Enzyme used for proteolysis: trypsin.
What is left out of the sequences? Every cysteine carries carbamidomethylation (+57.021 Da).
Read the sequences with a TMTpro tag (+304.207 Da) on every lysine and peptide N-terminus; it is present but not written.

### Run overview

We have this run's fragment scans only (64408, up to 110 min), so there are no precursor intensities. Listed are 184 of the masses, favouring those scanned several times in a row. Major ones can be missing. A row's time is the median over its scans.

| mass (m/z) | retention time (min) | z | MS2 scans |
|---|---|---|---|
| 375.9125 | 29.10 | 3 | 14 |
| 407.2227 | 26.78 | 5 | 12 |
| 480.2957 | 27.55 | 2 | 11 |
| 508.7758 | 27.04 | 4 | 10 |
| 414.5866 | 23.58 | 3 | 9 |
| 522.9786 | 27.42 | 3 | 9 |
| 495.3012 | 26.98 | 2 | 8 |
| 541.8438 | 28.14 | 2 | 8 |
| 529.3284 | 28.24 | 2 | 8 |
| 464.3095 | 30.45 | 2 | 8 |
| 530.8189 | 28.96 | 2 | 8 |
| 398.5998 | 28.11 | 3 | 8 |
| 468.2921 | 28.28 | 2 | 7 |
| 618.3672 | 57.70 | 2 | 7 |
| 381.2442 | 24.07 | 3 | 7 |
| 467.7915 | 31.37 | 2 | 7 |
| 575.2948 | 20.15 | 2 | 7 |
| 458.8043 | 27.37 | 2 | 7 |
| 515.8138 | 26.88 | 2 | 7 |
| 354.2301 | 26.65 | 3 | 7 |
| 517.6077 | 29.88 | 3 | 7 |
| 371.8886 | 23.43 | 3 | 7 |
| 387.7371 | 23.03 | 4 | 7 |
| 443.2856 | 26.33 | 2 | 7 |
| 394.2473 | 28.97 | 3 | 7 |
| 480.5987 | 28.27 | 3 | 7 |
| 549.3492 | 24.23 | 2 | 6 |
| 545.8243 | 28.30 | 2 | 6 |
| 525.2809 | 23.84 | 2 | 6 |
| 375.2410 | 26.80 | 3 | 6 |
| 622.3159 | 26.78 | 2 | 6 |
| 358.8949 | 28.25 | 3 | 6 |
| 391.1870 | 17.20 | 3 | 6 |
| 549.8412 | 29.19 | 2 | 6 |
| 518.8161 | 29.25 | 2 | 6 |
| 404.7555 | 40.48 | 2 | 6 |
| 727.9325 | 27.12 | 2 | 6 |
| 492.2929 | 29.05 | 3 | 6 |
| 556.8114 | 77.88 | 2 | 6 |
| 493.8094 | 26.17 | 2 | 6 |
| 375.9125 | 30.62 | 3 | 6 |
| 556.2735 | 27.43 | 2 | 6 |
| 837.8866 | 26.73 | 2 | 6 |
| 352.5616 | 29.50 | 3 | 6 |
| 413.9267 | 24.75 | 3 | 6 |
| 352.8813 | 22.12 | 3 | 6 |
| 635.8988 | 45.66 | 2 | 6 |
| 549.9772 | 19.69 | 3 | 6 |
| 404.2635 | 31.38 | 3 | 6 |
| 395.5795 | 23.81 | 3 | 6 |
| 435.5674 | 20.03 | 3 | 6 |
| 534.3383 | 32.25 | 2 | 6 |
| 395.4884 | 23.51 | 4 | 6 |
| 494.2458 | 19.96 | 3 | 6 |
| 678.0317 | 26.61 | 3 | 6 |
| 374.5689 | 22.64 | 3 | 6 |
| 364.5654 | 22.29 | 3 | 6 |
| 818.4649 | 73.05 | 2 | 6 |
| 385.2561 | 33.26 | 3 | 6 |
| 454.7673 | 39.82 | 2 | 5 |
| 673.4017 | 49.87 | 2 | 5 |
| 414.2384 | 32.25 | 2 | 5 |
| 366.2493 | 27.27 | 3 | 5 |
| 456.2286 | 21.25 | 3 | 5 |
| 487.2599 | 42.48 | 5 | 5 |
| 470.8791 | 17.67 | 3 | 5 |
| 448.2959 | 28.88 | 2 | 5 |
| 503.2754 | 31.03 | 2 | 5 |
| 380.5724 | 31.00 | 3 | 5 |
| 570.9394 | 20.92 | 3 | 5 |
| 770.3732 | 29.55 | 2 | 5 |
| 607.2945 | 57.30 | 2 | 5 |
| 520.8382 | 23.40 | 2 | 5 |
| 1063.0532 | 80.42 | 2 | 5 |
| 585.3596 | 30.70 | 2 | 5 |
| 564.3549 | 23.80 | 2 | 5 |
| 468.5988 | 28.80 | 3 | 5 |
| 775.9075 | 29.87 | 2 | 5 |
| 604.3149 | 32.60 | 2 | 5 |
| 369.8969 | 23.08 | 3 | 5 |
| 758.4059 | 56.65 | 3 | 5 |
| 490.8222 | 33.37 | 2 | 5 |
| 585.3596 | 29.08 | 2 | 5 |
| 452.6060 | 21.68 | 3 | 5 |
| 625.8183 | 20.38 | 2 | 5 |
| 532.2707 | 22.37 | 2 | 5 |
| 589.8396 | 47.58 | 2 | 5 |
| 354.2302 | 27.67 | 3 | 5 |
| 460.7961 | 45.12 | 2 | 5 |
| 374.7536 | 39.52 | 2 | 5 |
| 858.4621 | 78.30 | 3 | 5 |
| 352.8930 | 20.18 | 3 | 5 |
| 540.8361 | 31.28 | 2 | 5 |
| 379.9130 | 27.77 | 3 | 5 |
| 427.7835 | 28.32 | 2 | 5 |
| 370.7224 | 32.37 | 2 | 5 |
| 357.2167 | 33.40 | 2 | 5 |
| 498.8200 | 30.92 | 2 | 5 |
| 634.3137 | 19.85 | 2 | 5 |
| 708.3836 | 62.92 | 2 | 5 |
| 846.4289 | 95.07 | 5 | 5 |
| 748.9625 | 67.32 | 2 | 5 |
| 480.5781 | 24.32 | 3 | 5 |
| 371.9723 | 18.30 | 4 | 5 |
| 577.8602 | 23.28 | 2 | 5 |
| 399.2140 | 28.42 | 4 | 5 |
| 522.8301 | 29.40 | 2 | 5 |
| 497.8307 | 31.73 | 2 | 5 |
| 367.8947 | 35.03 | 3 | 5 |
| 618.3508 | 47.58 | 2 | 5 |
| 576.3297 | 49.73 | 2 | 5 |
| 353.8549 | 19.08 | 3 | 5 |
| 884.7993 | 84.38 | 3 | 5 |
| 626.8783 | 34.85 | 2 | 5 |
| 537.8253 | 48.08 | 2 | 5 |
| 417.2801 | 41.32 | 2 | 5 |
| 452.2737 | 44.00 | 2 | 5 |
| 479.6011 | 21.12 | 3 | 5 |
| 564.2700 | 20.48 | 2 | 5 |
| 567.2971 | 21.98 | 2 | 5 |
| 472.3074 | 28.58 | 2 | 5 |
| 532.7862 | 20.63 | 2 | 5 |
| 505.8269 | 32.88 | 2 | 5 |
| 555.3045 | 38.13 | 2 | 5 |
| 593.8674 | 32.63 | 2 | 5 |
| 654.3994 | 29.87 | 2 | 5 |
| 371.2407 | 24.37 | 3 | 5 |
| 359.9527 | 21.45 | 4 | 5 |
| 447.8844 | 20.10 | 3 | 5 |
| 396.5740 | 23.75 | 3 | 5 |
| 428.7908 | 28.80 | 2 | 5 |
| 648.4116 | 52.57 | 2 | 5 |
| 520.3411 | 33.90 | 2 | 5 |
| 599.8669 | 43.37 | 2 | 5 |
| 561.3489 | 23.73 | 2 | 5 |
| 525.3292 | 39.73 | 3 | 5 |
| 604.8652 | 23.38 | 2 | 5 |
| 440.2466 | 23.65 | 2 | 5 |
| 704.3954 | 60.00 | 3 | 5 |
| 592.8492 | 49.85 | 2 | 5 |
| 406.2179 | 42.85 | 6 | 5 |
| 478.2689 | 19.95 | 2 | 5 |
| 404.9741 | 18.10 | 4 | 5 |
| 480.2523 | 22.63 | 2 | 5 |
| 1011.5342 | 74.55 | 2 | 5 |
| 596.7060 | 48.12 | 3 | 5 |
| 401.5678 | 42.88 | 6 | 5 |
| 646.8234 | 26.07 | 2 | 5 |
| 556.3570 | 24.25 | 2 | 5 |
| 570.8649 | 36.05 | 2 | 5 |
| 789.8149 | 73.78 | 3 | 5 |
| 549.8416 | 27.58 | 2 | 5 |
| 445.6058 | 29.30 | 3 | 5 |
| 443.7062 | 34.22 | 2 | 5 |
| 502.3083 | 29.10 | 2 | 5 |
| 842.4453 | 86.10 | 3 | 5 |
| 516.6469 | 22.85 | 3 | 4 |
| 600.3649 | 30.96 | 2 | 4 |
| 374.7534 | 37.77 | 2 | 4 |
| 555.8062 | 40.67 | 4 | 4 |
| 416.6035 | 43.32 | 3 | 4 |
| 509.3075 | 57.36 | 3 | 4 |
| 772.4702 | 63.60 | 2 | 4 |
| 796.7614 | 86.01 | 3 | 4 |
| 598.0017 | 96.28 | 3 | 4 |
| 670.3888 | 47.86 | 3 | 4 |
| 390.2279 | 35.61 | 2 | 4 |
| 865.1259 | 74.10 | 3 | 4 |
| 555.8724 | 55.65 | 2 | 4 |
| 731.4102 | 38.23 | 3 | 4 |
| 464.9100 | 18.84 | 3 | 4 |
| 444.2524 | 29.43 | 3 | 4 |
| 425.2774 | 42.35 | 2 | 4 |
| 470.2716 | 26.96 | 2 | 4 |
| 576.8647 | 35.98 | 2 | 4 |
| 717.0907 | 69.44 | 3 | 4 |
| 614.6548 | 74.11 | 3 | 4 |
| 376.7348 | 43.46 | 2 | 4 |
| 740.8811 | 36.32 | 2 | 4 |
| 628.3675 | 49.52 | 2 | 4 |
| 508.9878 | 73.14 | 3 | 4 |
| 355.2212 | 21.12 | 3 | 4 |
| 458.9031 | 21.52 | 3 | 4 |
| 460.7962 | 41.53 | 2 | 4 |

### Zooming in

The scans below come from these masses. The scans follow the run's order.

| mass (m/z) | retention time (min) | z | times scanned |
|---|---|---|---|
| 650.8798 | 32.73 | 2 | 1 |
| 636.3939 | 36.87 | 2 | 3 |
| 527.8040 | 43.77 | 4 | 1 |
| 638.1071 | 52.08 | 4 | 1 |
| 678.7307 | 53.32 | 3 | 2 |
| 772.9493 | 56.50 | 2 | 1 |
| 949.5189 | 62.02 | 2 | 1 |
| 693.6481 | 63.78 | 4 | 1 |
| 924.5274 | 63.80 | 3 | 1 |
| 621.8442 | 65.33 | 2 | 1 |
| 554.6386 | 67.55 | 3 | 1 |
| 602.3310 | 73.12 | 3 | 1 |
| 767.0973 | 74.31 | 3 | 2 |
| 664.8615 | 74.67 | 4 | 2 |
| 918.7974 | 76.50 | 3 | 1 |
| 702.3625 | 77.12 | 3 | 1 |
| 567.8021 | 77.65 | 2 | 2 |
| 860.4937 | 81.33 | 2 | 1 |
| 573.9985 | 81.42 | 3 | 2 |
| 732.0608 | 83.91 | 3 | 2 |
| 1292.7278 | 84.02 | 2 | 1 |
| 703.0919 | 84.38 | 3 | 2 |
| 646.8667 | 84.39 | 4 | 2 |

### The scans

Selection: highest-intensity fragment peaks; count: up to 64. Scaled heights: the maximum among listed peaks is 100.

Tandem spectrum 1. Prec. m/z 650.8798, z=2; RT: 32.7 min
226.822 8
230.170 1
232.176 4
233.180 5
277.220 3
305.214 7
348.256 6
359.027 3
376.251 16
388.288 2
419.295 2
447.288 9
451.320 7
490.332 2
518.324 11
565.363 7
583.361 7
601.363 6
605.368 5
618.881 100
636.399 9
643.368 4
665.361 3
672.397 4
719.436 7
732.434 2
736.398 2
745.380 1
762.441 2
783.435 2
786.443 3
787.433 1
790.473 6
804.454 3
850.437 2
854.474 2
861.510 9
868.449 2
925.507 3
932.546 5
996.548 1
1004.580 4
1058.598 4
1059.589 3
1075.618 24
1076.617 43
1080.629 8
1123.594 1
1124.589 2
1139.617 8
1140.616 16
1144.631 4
Identified fragments: 451.320 y1 +K, 565.363 y2 +N, 636.399 y3 +A, 783.435 y4 +M(+15.99), 854.474 y5 +A, 925.507 y6 +A, 376.251 b1 +A, 447.288 b2 +A, 518.324 b3 +A, 665.361 b4 +M(+15.99), 736.398 b5 +A, 850.437 b6 +N, 719.436 y4-64, 790.473 y5-64, 861.510 y6-64, 601.363 b4-64, 672.397 b5-64, 786.443 b6-64, 348.256 a1, 419.295 a2, 490.332 a3, 618.881 prec-64(2+), 305.214 whole tag
Candidates: {"AAAM(+15.99)ANK": 0.99}

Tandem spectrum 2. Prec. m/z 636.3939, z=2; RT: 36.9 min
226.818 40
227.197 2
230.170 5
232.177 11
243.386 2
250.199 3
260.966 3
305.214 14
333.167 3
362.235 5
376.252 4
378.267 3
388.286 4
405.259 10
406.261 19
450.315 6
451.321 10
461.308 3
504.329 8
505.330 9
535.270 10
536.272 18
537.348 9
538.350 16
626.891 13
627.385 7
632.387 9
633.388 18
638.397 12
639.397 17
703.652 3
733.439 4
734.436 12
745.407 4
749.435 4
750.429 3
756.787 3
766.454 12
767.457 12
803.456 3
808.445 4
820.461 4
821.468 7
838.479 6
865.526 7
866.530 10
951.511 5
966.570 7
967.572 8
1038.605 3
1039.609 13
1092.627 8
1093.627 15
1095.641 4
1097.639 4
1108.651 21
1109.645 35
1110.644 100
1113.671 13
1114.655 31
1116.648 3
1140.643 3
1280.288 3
Identified fragments: 451.321 y1 +K, 538.350 y2 +S, 767.457 y5 +ASA, 866.530 y6 +V, 406.261 b1 +T, 505.330 b2 +V, 734.436 b5 +ASA, 821.468 b6 +S, 750.429 y5-17, 803.456 b6-18, 378.267 a1, 627.385 prec-18(2+), 305.214 whole tag
Candidates: {"TVASASK": 0.95}

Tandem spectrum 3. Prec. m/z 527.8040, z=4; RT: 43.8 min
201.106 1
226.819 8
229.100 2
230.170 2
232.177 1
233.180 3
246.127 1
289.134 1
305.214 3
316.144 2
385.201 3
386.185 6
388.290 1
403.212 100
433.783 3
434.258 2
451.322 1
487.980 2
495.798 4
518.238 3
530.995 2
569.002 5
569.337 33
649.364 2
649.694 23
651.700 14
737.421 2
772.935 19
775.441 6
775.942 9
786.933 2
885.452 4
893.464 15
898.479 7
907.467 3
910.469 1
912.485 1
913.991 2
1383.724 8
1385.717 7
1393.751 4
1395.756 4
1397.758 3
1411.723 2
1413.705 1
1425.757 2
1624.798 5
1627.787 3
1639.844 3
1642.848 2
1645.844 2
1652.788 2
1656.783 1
Identified fragments: 403.212 y3 +PMR, 518.238 y4 +D, 434.258 b1 +E, 433.783 b2(2+) +K, 487.980 b4(3+) +YK, 530.995 b5(3+) +E, 569.337 b6(3+) +D, 289.134 y2-17, 385.201 y3-18, 386.185 y3-17, 201.106 internal PM-28, 229.100 internal PM, 305.214 whole tag
Candidates: {"EKYKEDPMR": 0.75, "another sequence or form": 0.25}

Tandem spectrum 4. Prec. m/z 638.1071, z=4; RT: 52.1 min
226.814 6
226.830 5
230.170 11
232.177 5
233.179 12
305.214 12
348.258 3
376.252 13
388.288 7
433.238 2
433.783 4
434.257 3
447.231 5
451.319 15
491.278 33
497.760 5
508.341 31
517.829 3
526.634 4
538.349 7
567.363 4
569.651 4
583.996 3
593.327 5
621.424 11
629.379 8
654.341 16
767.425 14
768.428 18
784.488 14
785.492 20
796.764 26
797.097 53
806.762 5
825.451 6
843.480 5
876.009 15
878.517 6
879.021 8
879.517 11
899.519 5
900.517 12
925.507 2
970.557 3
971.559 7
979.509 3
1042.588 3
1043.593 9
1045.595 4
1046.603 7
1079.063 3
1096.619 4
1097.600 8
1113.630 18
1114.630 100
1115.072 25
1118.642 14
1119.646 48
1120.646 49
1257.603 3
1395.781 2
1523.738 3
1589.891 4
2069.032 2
Identified fragments: 451.319 y1 +K, 538.349 y2 +S, 843.480 y5 +AAY, 497.760 y6(2+) +E(+21.98), 434.257 b1 +E, 433.783 b2(2+) +K, 517.829 b4(2+) +PA, 567.363 b5(2+) +V, 569.651 b10(3+), 593.327 b11(3+) +A, 305.214 whole tag
Candidates: {"EKPAVLGHDEAAYSK with a sodium ion in place of a proton (+21.982 Da) (unlocalised)": 0.40, "another sequence or form": 0.60}

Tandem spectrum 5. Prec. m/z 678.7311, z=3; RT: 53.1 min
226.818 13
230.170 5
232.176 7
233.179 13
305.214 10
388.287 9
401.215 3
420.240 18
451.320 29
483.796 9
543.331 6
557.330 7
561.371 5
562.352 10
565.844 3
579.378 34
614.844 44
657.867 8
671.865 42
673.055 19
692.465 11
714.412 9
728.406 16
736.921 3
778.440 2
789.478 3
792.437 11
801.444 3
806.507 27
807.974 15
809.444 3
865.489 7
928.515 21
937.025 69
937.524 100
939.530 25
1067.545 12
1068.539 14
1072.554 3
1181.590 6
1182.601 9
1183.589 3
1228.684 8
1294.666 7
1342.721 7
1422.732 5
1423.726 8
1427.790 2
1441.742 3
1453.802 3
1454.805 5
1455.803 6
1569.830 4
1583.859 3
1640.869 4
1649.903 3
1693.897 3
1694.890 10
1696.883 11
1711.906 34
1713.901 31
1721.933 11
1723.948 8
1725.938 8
Identified fragments: 451.320 y1 +K, 579.378 y2 +Q, 692.465 y3 +I, 806.507 y4 +N, 807.974 y8(2+), 420.240 b1 +D, 483.796 b3(2+) +KN, 557.330 b4(2+) +F, 1228.684 b5 +D, 614.844 b5(2+), 1342.721 b6 +N, 671.865 b6(2+), 1455.803 b7 +I, 728.406 b7(2+), 1583.859 b8 +Q, 792.437 b8(2+), 561.371 y2-18, 562.352 y2-17, 789.478 y4-17, 673.055 prec-17(3+), 809.444 internal KNFD, 305.214 whole tag
Candidates: {"DKNFDNIQK": 0.99}

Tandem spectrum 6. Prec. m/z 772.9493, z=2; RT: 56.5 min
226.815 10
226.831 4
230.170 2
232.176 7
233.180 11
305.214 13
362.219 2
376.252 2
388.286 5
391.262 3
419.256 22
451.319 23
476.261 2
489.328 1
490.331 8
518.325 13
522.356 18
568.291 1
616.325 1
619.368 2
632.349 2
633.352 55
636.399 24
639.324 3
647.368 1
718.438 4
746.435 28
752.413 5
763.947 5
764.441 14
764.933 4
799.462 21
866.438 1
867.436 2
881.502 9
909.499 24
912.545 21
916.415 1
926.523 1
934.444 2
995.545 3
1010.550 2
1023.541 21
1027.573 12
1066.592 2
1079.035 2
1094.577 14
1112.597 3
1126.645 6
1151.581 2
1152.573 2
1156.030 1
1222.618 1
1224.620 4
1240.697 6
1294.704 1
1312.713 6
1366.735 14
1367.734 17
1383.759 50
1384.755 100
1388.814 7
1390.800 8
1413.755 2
Identified fragments: 451.319 y1 +K, 522.356 y2 +A, 636.399 y3 +N, 799.462 y4 +Y, 912.545 y5 +L, 1027.573 y6 +D, 1126.645 y7 +V, 419.256 b1 +N, 518.325 b2 +V, 633.352 b3 +D, 746.435 b4 +L, 909.499 b5 +Y, 1023.541 b6 +N, 1094.577 b7 +A, 619.368 y3-17, 1010.550 y6-17, 616.325 b3-17, 391.262 a1, 490.331 a2, 718.438 a4, 881.502 a5, 995.545 a6, 763.947 prec-18(2+), 764.441 prec-17(2+), 305.214 whole tag
Candidates: {"NVDLYNAK": 0.99}

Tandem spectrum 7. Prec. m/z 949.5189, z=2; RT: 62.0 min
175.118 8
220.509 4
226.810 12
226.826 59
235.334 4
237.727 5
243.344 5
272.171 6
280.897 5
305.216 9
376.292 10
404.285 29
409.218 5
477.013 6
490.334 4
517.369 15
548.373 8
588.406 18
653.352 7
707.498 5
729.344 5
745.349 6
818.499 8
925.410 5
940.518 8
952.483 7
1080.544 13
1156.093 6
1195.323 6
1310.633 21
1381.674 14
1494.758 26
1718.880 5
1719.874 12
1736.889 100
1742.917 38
Identified fragments: 175.118 y1 +R, 409.218 y3 +AY, 952.483 y9, 1080.544 y11 +GA, 1310.633 y13 +TE, 1381.674 y14 +A, 1494.758 y15 +L, 404.285 b1 +V, 517.369 b2 +L, 588.406 b3 +A, 818.499 b5 +TE, 376.292 a1, 940.518 prec-18(2+), 305.216 whole tag
Candidates: {"VLATEGASSQGLAAYR": 0.90}

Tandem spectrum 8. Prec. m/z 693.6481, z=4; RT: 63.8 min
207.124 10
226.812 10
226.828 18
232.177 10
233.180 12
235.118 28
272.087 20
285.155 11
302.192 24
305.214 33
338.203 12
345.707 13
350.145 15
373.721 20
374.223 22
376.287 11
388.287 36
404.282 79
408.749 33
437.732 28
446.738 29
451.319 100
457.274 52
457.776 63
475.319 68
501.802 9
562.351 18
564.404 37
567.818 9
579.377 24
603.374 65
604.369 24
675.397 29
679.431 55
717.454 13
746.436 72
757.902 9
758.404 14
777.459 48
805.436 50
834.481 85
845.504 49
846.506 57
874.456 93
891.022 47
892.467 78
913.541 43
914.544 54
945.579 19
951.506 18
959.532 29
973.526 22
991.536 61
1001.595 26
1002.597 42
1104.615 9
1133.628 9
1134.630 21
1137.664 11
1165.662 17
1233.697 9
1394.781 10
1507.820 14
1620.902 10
Identified fragments: 451.319 y1 +K, 579.377 y2 +Q, 951.506 y5 +EEN, 777.459 y8(2+) +GLK, 834.481 y9(2+) +N, 891.022 y10(2+) +I, 404.282 b1 +V, 475.319 b2 +A, 603.374 b3 +Q, 805.436 b5 +SD, 892.467 b6 +S, 991.536 b7 +V, 1104.615 b8 +I, 562.351 y2-17, 874.456 b6-18, 973.526 b7-18, 376.287 a1, 285.155 internal ING, 717.454 internal NGLK, 305.214 whole tag
Candidates: {"VAQSDSVINGLKEENQK": 0.99}
Apparently also in the isolation window: VAEAAVVGYPHDIK (3+, m/z 693.07): 564.404 y2, 675.397 b4, 679.431 y3, 746.436 b5, 845.504 b6, 913.541 y5, 1001.595 b8, 1133.628 y7

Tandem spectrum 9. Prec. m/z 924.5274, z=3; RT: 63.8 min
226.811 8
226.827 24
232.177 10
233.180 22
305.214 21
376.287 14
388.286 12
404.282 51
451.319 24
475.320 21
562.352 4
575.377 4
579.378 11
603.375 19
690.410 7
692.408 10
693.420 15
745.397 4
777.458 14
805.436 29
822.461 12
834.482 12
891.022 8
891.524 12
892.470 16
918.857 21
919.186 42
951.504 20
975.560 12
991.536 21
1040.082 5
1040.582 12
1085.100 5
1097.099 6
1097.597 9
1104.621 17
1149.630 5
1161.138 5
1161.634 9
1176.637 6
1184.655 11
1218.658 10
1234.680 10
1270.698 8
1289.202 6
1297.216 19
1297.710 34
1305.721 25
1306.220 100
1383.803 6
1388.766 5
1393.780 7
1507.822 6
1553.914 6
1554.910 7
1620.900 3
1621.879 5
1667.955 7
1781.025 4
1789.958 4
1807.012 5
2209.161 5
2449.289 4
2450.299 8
The same neutral mass as scan 8, at another charge and at about the same time. The peaks in common include scan 8's b7, b8, y1, y2, y5, y8(2+), y9(2+) and y10(2+).
Identified fragments: 451.319 y1 +K, 579.378 y2 +Q, 693.420 y3 +N, 822.461 y4 +E, 951.504 y5 +E, 1383.803 y6 +K, 692.408 y6(2+), 1553.914 y8 +GL, 777.458 y8(2+), 1667.955 y9 +N, 834.482 y9(2+), 1781.025 y10 +I, 891.022 y10(2+), 1085.100 y14(2+), 1184.655 y16(2+) +AQ, 404.282 b1 +V, 475.320 b2 +A, 603.375 b3 +Q, 690.410 b4 +S, 805.436 b5 +D, 892.470 b6 +S, 991.536 b7 +V, 1104.621 b8 +I, 1218.658 b9 +N, 1388.766 b11 +GL, 975.560 b13(2+) +KE, 1040.082 b14(2+) +E, 1097.099 b15(2+) +N, 1161.138 b16(2+) +Q, 562.352 y2-17, 376.287 a1, 575.377 a3, 918.857 prec-17(3+), 305.214 whole tag, 891.524 y10(2+) isotope, 919.186 prec-17(3+) isotope, 1040.582 b14(2+) isotope, 1097.597 b15(2+) isotope, 1161.634 b16(2+) isotope, 1554.910 y8 isotope
Candidates: {"VAQSDSVINGLKEENQK": 0.99}

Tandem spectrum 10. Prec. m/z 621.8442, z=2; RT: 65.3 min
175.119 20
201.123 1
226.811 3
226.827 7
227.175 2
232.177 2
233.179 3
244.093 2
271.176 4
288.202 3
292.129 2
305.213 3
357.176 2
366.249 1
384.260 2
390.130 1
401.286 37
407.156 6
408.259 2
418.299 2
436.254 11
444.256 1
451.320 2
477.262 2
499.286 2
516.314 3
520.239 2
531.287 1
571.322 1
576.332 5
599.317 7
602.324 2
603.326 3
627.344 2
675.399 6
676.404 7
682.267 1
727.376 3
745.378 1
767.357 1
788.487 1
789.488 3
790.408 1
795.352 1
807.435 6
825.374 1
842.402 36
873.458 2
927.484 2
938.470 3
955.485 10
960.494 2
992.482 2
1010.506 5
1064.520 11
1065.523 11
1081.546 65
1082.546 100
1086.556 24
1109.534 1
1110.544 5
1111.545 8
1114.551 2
Identified fragments: 175.119 y1 +R, 288.202 y2 +I, 401.286 y3 +L, 516.314 y4 +D, 807.435 y6 +YQ, 436.254 b1 +M, 599.317 b2 +Y, 727.376 b3 +Q, 842.402 b4 +D, 955.485 b5 +L, 271.176 y2-17, 384.260 y3-17, 499.286 y4-17, 627.344 y5-17, 790.408 y6-17, 825.374 b4-17, 408.259 a1, 571.322 a2, 357.176 internal QDL, 407.156 internal YQD, 520.239 internal YQDL, 305.213 whole tag
Candidates: {"MYQDLIR": 0.99}
Apparently also in the isolation window: GDVVILSGNVASPATR (3+, m/z 620.69): 444.256 y4, 477.262 b2, 531.287 y5, 576.332 b3, 602.324 y6, 675.399 b4, 788.487 b5

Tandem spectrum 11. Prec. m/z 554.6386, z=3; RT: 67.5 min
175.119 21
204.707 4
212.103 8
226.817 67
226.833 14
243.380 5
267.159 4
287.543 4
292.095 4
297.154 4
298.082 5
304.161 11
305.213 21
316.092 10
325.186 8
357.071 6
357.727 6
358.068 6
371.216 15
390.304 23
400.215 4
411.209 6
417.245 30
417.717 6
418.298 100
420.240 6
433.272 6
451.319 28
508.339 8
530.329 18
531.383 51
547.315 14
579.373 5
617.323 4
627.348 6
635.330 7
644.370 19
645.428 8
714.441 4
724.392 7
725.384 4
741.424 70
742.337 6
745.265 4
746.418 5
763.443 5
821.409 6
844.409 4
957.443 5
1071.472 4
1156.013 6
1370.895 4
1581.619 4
Identified fragments: 175.119 y1 +R, 304.161 y2 +E, 417.245 y3 +L, 530.329 y4 +I, 644.370 y5 +N, 741.424 y6 +P, 371.216 y6(2+), 418.298 b1 +I, 531.383 b2 +I, 645.428 b3 +N, 400.215 y3-17, 627.348 y5-17, 724.392 y6-17, 390.304 a1, 212.103 internal PN, 325.186 internal PNI, 305.213 whole tag
Candidates: {"IINCDPNILER at M+1": 0.99}

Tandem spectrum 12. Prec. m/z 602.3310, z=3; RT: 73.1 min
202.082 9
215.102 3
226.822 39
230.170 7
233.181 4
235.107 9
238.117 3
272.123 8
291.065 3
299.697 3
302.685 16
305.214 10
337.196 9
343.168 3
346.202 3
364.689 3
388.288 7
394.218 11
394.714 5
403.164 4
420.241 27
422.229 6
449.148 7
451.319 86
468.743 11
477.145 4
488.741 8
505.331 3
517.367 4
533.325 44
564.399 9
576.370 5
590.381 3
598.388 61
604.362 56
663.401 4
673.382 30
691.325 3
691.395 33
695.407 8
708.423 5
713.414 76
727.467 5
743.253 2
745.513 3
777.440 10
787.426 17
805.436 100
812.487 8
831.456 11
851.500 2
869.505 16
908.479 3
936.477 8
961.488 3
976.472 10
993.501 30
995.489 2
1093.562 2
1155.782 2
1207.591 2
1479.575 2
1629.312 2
Identified fragments: 451.319 y1 +K, 598.388 y2 +F, 299.697 y2(2+), 713.414 y3 +D, 812.487 y4 +V, 869.505 y5 +G, 420.241 b1 +D, 533.325 b2 +L, 604.362 b3 +A, 691.395 b4 +S, 805.436 b5 +N, 936.477 b6 +M, 993.501 b7 +G, 1207.591 b9 +VD, 695.407 y3-18, 851.500 y5-18, 673.382 b4-18, 787.426 b5-18, 976.472 b7-17, 505.331 a2, 576.370 a3, 663.401 a4, 777.440 a5, 908.479 a6, 202.082 internal SN, 215.102 internal VD, 272.123 internal GVD, 403.164 internal MGVD, 305.214 whole tag
Candidates: {"DLASNMGVDFK": 0.99}

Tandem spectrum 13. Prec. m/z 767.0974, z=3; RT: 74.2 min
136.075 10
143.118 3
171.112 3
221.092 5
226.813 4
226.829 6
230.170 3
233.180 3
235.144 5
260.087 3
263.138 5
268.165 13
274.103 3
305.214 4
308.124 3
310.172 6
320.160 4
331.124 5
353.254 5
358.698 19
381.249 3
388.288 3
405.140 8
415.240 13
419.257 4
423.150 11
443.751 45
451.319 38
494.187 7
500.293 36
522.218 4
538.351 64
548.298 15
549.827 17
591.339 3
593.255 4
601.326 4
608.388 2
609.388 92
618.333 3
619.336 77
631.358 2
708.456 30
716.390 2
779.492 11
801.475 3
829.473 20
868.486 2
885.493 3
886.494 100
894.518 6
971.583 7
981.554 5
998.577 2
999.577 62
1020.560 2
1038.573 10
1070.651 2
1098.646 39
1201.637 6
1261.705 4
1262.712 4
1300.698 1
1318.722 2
Identified fragments: 451.319 y1 +K, 538.351 y2 +S, 609.388 y3 +A, 708.456 y4 +V, 779.492 y5 +A, 894.518 y6 +D, 981.554 y7 +S, 1038.573 y8 +G, 1201.637 y9 +Y, 601.326 y9(2+), 1300.698 y10 +V, 419.257 b1 +N, 548.298 b2 +E, 619.336 b3 +A, 716.390 b4 +P, 829.473 b5 +L, 886.494 b6 +G, 999.577 b7 +I, 1098.646 b8 +V, 1261.705 b9 +Y, 1318.722 b10 +G, 381.249 y5-18(2+), 1020.560 y8-18, 868.486 b6-18, 591.339 a3, 801.475 a5, 971.583 a7, 1070.651 a8, 143.118 internal LG-28, 171.112 internal LG, 221.092 internal YG, 235.144 internal VY-28, 260.087 internal GSD, 263.138 internal VY, 268.165 internal PLG, 274.103 internal SDA, 308.124 internal YGS, 320.160 internal VYG, 331.124 internal GSDA, 423.150 internal YGSD, 136.075 Y immonium, 305.214 whole tag, 1262.712 b9 isotope
Candidates: {"NEAPLGIVYGSDAVASK": 0.99}

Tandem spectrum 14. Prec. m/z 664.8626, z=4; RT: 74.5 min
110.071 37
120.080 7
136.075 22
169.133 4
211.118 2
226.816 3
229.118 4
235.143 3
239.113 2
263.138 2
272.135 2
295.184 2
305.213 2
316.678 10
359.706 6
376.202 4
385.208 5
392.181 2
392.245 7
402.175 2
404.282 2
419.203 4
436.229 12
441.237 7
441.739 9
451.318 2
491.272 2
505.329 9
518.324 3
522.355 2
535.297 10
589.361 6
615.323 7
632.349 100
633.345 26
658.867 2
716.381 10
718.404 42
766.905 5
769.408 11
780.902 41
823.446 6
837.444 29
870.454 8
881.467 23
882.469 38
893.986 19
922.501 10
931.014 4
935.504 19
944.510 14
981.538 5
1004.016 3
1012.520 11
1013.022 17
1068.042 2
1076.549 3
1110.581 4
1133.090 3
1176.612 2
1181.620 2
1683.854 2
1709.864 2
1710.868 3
Identified fragments: 436.229 y3 +FNR, 535.297 y4 +V, 632.349 y5 +P, 316.678 y5(2+), 769.408 y6 +H, 385.208 y6(2+), 870.454 y7 +T, 1012.520 y17(2+), 1076.549 y18(2+) +Q, 1133.090 y19(2+) +I, 392.245 b1 +S, 505.329 b2 +I, 658.867 b9(2+), 716.381 b10(2+) +D, 780.902 b11(2+) +E, 837.444 b12(2+) +I, 893.986 b13(2+) +L, 944.510 b14(2+) +T, 272.135 y2-17, 419.203 y3-17, 615.323 y5-17, 1004.016 y17-17(2+), 1068.042 y18-17(2+), 935.504 b14-18(2+), 211.118 internal TH-28, 239.113 internal TH, 110.071 H immonium, 120.080 F immonium, 305.213 whole tag, 1013.022 y17(2+) isotope
Candidates: {"SIQPAMLRDDEILTHPVFNR": 0.99}

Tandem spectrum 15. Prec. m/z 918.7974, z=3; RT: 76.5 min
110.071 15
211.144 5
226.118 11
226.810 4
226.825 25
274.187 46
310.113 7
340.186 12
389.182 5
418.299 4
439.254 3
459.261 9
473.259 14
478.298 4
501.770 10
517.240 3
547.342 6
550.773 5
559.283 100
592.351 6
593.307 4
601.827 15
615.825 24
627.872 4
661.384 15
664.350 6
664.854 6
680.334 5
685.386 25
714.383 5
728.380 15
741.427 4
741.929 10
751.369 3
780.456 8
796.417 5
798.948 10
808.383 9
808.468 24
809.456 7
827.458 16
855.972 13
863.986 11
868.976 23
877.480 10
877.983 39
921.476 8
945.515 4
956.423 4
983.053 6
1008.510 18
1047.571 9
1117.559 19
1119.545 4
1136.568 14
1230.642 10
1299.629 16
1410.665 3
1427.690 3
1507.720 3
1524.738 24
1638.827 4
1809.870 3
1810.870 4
Identified fragments: 274.187 y2 +VR, 593.307 y5 +GFD, 680.334 y6 +S, 751.369 y7 +A, 921.476 y9 +LG, 1008.510 y10 +S, 1136.568 y11 +Q, 1299.629 y12 +Y, 1427.690 y13 +Q, 1524.738 y14 +P, 1809.870 y17 +GDL, 418.299 b1 +L, 547.342 b2 +E, 661.384 b3 +N, 945.515 b5 +FH, 473.259 b5(2+), 501.770 b6(2+) +G, 1117.559 b7 +D, 559.283 b7(2+), 1230.642 b8 +L, 615.825 b8(2+), 664.350 b9(2+) +P, 728.380 b10(2+) +Q, 1119.545 y11-17, 1410.665 y13-17, 1507.720 y14-17, 550.773 b7-17(2+), 211.144 internal LP, 226.118 internal PQ, 310.113 internal HGD, 389.182 internal PQY, 517.240 internal PQYQ, 110.071 H immonium, 664.854 b9(2+) isotope, 1810.870 y17 isotope
Candidates: {"LENFHGDLPQYQSLGASGFDVR": 0.99}

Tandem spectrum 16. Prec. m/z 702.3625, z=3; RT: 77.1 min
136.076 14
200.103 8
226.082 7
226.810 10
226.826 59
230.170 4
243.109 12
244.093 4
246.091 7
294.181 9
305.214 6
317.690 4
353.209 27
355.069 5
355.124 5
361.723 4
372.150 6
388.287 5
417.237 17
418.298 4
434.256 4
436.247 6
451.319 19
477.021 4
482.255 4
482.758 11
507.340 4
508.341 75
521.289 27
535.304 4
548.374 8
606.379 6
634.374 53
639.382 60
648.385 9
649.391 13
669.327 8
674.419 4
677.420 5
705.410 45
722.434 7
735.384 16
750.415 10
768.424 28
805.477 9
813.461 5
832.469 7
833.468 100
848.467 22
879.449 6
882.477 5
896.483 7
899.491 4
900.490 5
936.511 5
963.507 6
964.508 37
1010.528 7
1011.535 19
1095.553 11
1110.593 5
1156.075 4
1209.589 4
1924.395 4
Identified fragments: 451.319 y1 +K, 508.341 y2 +G, 639.382 y3 +M, 768.424 y4 +E, 896.483 y5 +Q, 1010.528 y6 +N, 521.289 b2 +SE, 634.374 b3 +L, 705.410 b4 +A, 833.468 b5 +Q, 964.508 b6 +M, 1095.553 b7 +M, 1209.589 b8 +N, 750.415 y4-18, 879.449 y5-17, 606.379 a3, 677.420 a4, 805.477 a5, 936.511 a6, 200.103 internal AQ, 243.109 internal NQ, 246.091 internal MN, 372.150 internal NQE, 305.214 whole tag
Candidates: {"SELAQMMNQEMGK": 0.99}

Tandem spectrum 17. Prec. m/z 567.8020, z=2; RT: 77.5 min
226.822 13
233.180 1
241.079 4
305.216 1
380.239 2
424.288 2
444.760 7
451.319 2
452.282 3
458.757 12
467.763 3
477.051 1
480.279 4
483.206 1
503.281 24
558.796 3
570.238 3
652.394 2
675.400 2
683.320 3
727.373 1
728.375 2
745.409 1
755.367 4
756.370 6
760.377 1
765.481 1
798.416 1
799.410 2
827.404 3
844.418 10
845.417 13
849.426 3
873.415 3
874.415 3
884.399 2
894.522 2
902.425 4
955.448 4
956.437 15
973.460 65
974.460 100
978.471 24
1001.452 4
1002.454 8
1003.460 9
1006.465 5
Identified fragments: 241.079 y2 +AE(+21.98), 483.206 y4 +IE, 570.238 y5 +S, 683.320 y6 +I, 452.282 b1 +F, 652.394 b3 +IS, 765.481 b4 +I, 894.522 b5 +E, 424.288 a1, 558.796 prec-18(2+), 305.216 whole tag
Candidates: {"FISIEAE + a sodium ion in place of a proton (+21.982 Da) (site open)": 0.40, "another sequence or form": 0.60}

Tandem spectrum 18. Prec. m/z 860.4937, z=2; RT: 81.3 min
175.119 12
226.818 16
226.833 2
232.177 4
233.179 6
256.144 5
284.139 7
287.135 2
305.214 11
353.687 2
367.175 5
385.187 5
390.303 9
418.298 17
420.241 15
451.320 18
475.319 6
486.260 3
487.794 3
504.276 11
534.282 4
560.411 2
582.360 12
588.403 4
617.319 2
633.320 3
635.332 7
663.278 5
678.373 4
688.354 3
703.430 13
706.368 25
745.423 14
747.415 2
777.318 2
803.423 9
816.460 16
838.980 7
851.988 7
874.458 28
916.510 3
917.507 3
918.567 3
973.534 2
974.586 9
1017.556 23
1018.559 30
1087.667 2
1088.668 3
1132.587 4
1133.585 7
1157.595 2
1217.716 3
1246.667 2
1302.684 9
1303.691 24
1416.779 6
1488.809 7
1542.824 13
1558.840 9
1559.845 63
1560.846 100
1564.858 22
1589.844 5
Identified fragments: 175.119 y1 +R, 504.276 y4 +TVE, 633.320 y5 +E, 803.423 y7 +GI, 916.510 y8 +L, 1017.556 y9 +T, 1132.587 y10 +D, 1302.684 y12 +GL, 418.298 b1 +L, 475.319 b2 +G, 588.403 b3 +L, 703.430 b4 +D, 974.586 b7 +TLG, 1087.667 b8 +I, 287.135 y2-17, 390.303 a1, 560.411 a3, 851.988 prec-17(2+), 305.214 whole tag, 1088.668 b8 isotope
Candidates: {"LGLDTLGIETVER": 0.99}

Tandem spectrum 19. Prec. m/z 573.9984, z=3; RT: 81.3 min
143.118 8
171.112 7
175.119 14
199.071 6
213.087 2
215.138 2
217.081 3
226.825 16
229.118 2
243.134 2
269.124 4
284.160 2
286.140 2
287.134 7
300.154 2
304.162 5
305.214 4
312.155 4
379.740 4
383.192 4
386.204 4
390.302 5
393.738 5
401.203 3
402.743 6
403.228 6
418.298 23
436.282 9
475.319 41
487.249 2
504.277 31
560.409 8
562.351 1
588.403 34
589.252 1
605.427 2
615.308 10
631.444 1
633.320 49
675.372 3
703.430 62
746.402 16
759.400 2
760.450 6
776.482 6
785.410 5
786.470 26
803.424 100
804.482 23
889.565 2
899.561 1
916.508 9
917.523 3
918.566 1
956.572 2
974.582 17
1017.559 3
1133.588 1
Same neutral mass as scan 18, at another charge and at about the same time. The peaks in common include that scan's b4, b7, y1, y4, y5, y7, y8 and y9.
Identified fragments: 175.119 y1 +R, 304.162 y2 +E, 403.228 y3 +V, 504.277 y4 +T, 633.320 y5 +E, 746.402 y6 +I, 803.424 y7 +G, 916.508 y8 +L, 1017.559 y9 +T, 418.298 b1 +L, 475.319 b2 +G, 588.403 b3 +L, 703.430 b4 +D, 804.482 b5 +T, 974.582 b7 +LG, 287.134 y2-17, 386.204 y3-17, 487.249 y4-17, 615.308 y5-18, 785.410 y7-18, 786.470 b5-18, 956.572 b7-18, 390.302 a1, 560.409 a3, 776.482 a5, 143.118 internal GL-28, 171.112 internal GL, 199.071 internal DT-18, 215.138 internal TL, 217.081 internal DT, 229.118 internal LD, 243.134 internal IE, 286.140 internal GLD, 300.154 internal GIE, 401.203 internal GIET, 305.214 whole tag
Candidates: {"LGLDTLGIETVER": 0.99}

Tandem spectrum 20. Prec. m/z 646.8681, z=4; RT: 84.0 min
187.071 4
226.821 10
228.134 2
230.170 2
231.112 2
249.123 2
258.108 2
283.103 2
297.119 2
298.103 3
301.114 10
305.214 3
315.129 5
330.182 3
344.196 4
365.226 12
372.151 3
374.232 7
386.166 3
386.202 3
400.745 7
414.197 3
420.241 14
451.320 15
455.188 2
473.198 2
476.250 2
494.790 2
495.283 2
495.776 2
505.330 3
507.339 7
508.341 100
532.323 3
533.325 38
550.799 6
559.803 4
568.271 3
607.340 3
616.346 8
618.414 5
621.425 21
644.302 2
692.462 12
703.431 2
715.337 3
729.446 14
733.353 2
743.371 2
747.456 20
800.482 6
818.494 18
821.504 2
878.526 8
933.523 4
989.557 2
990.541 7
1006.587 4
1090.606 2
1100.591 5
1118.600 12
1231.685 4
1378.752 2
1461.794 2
Identified fragments: 451.320 y1 +K, 508.341 y2 +G, 621.425 y3 +I, 692.462 y4 +A, 821.504 y5 +E, 878.526 y6 +G, 1006.587 y7 +Q, 420.241 b1 +D, 533.325 b2 +L, 747.456 b4 +LT, 818.494 b5 +A, 933.523 b6 +N(+0.98), 990.541 b7 +G, 1118.600 b8 +Q, 1231.685 b9 +I, 1378.752 b10 +F, 989.557 y7-17, 494.790 y7-18(2+), 495.283 y7-17(2+), 729.446 b4-18, 800.482 b5-18, 1100.591 b8-18, 1461.794 b11-18, 505.330 a2, 618.414 a3, 1090.606 a8, 187.071 internal AN(+0.98), 228.134 internal VQ, 231.112 internal FT-18, 249.123 internal FT, 258.108 internal GEA, 297.119 internal QGE-18, 301.114 internal N(+0.98)GQ, 315.129 internal QGE, 372.151 internal AN(+0.98)GQ, 386.166 internal QGEA, 386.202 internal TVQG, 414.197 internal N(+0.98)GQI, 476.250 internal FTVQ, 305.214 whole tag
Candidates: {"DLLTAN(+0.98)GQIFTVQGEAIGK": 0.99}

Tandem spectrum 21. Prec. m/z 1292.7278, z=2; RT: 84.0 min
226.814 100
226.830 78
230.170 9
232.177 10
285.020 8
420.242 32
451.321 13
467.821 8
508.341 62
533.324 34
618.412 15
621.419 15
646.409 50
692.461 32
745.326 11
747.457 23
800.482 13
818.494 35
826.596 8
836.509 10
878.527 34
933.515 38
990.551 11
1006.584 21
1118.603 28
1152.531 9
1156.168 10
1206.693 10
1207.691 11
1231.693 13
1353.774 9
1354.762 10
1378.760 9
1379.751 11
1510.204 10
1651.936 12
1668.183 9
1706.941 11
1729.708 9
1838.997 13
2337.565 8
Same neutral mass as scan 20, at another charge and at about the same time. The peaks in common include scan 20's b9, b10, y1, y2, y3, y4, y6 and y7.
Identified fragments: 451.321 y1 +K, 508.341 y2 +G, 621.419 y3 +I, 692.461 y4 +A, 878.527 y6 +GE, 1006.584 y7 +Q, 1206.693 y9 +TV, 1353.774 y10 +F, 1651.936 y13 +GQI, 420.242 b1 +D, 533.324 b2 +L, 646.409 b3 +L, 747.457 b4 +T, 818.494 b5 +A, 933.515 b6 +N(+0.98), 990.551 b7 +G, 1118.603 b8 +Q, 1231.693 b9 +I, 1378.760 b10 +F, 1706.941 b13 +TVQ, 800.482 b5-18, 618.412 a3, 1207.691 y9 isotope, 1379.751 b10 isotope
Candidates: {"DLLTAN(+0.98)GQIFTVQGEAIGK": 0.99}

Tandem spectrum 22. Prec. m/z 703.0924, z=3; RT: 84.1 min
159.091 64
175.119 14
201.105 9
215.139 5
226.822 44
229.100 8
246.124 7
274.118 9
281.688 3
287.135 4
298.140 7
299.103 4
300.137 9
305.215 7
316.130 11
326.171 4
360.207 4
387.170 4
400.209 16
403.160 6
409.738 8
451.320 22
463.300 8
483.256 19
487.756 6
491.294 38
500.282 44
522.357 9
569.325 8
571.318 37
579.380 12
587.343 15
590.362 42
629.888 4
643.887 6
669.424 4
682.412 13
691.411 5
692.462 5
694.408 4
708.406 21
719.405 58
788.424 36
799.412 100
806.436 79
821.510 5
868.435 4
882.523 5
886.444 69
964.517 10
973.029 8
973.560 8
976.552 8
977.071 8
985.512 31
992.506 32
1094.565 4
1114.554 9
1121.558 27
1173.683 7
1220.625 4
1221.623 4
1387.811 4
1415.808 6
Identified fragments: 451.320 y1 +K, 579.380 y2 +Q, 692.462 y3 +I, 821.510 y4 +E, 590.362 b2 +ER, 409.738 b4(2+) +LD, 1173.683 b7 +ELL, 587.343 b7(2+), 643.887 b8(2+) +I, 1415.808 b9 +E, 708.406 b9(2+), 1387.811 y9-17, 694.408 y9-17(2+), 305.215 whole tag
Candidates: {"ERLDELLIEIQK": 0.90}
Apparently also in the isolation window: WVESWEVSPMAPVER (3+, m/z 702.69): 175.119 y1, 500.282 y4, 571.318 y5, 719.405 b3, 799.412 y7, 806.436 b4, 886.444 y8, 985.512 y9, 1114.554 y10, 1121.558 b6, 1220.625 b7

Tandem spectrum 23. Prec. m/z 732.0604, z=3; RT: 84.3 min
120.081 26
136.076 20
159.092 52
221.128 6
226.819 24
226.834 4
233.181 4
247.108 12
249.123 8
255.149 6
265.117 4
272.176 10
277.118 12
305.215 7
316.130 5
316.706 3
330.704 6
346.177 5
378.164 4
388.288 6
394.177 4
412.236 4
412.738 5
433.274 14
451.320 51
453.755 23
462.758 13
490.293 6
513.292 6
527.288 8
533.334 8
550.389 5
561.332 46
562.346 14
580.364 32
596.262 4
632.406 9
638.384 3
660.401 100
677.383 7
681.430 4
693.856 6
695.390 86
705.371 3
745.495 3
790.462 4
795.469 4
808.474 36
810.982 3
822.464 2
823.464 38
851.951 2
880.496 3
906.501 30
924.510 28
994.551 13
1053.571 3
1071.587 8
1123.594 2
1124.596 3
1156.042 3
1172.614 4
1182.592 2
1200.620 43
Identified fragments: 451.320 y1 +K, 580.364 y2 +E, 695.390 y3 +D, 808.474 y4 +I, 994.551 y5 +W, 1123.594 y6 +E, 433.274 b1 +Q, 490.293 b2 +G, 561.332 b3 +A, 660.401 b4 +V, 823.464 b5 +Y, 924.510 b6 +T, 1071.587 b7 +F, 1200.620 b8 +E, 677.383 y3-18, 790.462 y4-18, 906.501 b6-18, 1053.571 b7-18, 533.334 a3, 632.406 a4, 795.469 a5, 221.128 internal TF-28, 247.108 internal YT-18, 249.123 internal TF, 265.117 internal YT, 277.118 internal FE, 316.130 internal EW, 378.164 internal TFE, 120.081 F immonium, 136.076 Y immonium, 159.092 W immonium, 305.215 whole tag, 1124.596 y6 isotope
Candidates: {"QGAVYTFEWIDEK": 0.99}

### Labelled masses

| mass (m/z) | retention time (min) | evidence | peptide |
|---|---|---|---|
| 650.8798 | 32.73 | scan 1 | AAAM(+15.99)ANK |
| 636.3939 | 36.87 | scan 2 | TVASASK |
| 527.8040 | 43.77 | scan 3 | EKYKEDPMR (uncertain) |
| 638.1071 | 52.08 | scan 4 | EKPAVLGHDEAAYSK with a sodium ion in place of a proton (+21.982 Da) (unlocalised) (only a guess) |
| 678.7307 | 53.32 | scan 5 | DKNFDNIQK |
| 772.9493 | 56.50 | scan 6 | NVDLYNAK |
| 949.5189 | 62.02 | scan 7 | VLATEGASSQGLAAYR |
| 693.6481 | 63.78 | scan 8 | VAQSDSVINGLKEENQK |
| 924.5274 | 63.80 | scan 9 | VAQSDSVINGLKEENQK |
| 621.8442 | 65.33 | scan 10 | MYQDLIR |
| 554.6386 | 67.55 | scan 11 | IINCDPNILER at M+1 |
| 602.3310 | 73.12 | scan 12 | DLASNMGVDFK |
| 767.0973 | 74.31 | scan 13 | NEAPLGIVYGSDAVASK |
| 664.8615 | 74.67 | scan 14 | SIQPAMLRDDEILTHPVFNR |
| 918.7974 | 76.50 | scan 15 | LENFHGDLPQYQSLGASGFDVR |
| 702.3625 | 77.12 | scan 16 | SELAQMMNQEMGK |
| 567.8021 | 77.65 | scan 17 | FISIEAE + a sodium ion in place of a proton (+21.982 Da) (site open) (only a guess) |
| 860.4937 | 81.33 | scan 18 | LGLDTLGIETVER |
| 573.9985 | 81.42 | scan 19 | LGLDTLGIETVER |
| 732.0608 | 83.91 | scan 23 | QGAVYTFEWIDEK |
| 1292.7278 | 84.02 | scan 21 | DLLTAN(+0.98)GQIFTVQGEAIGK |
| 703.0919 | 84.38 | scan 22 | ERLDELLIEIQK |
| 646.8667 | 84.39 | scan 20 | DLLTAN(+0.98)GQIFTVQGEAIGK |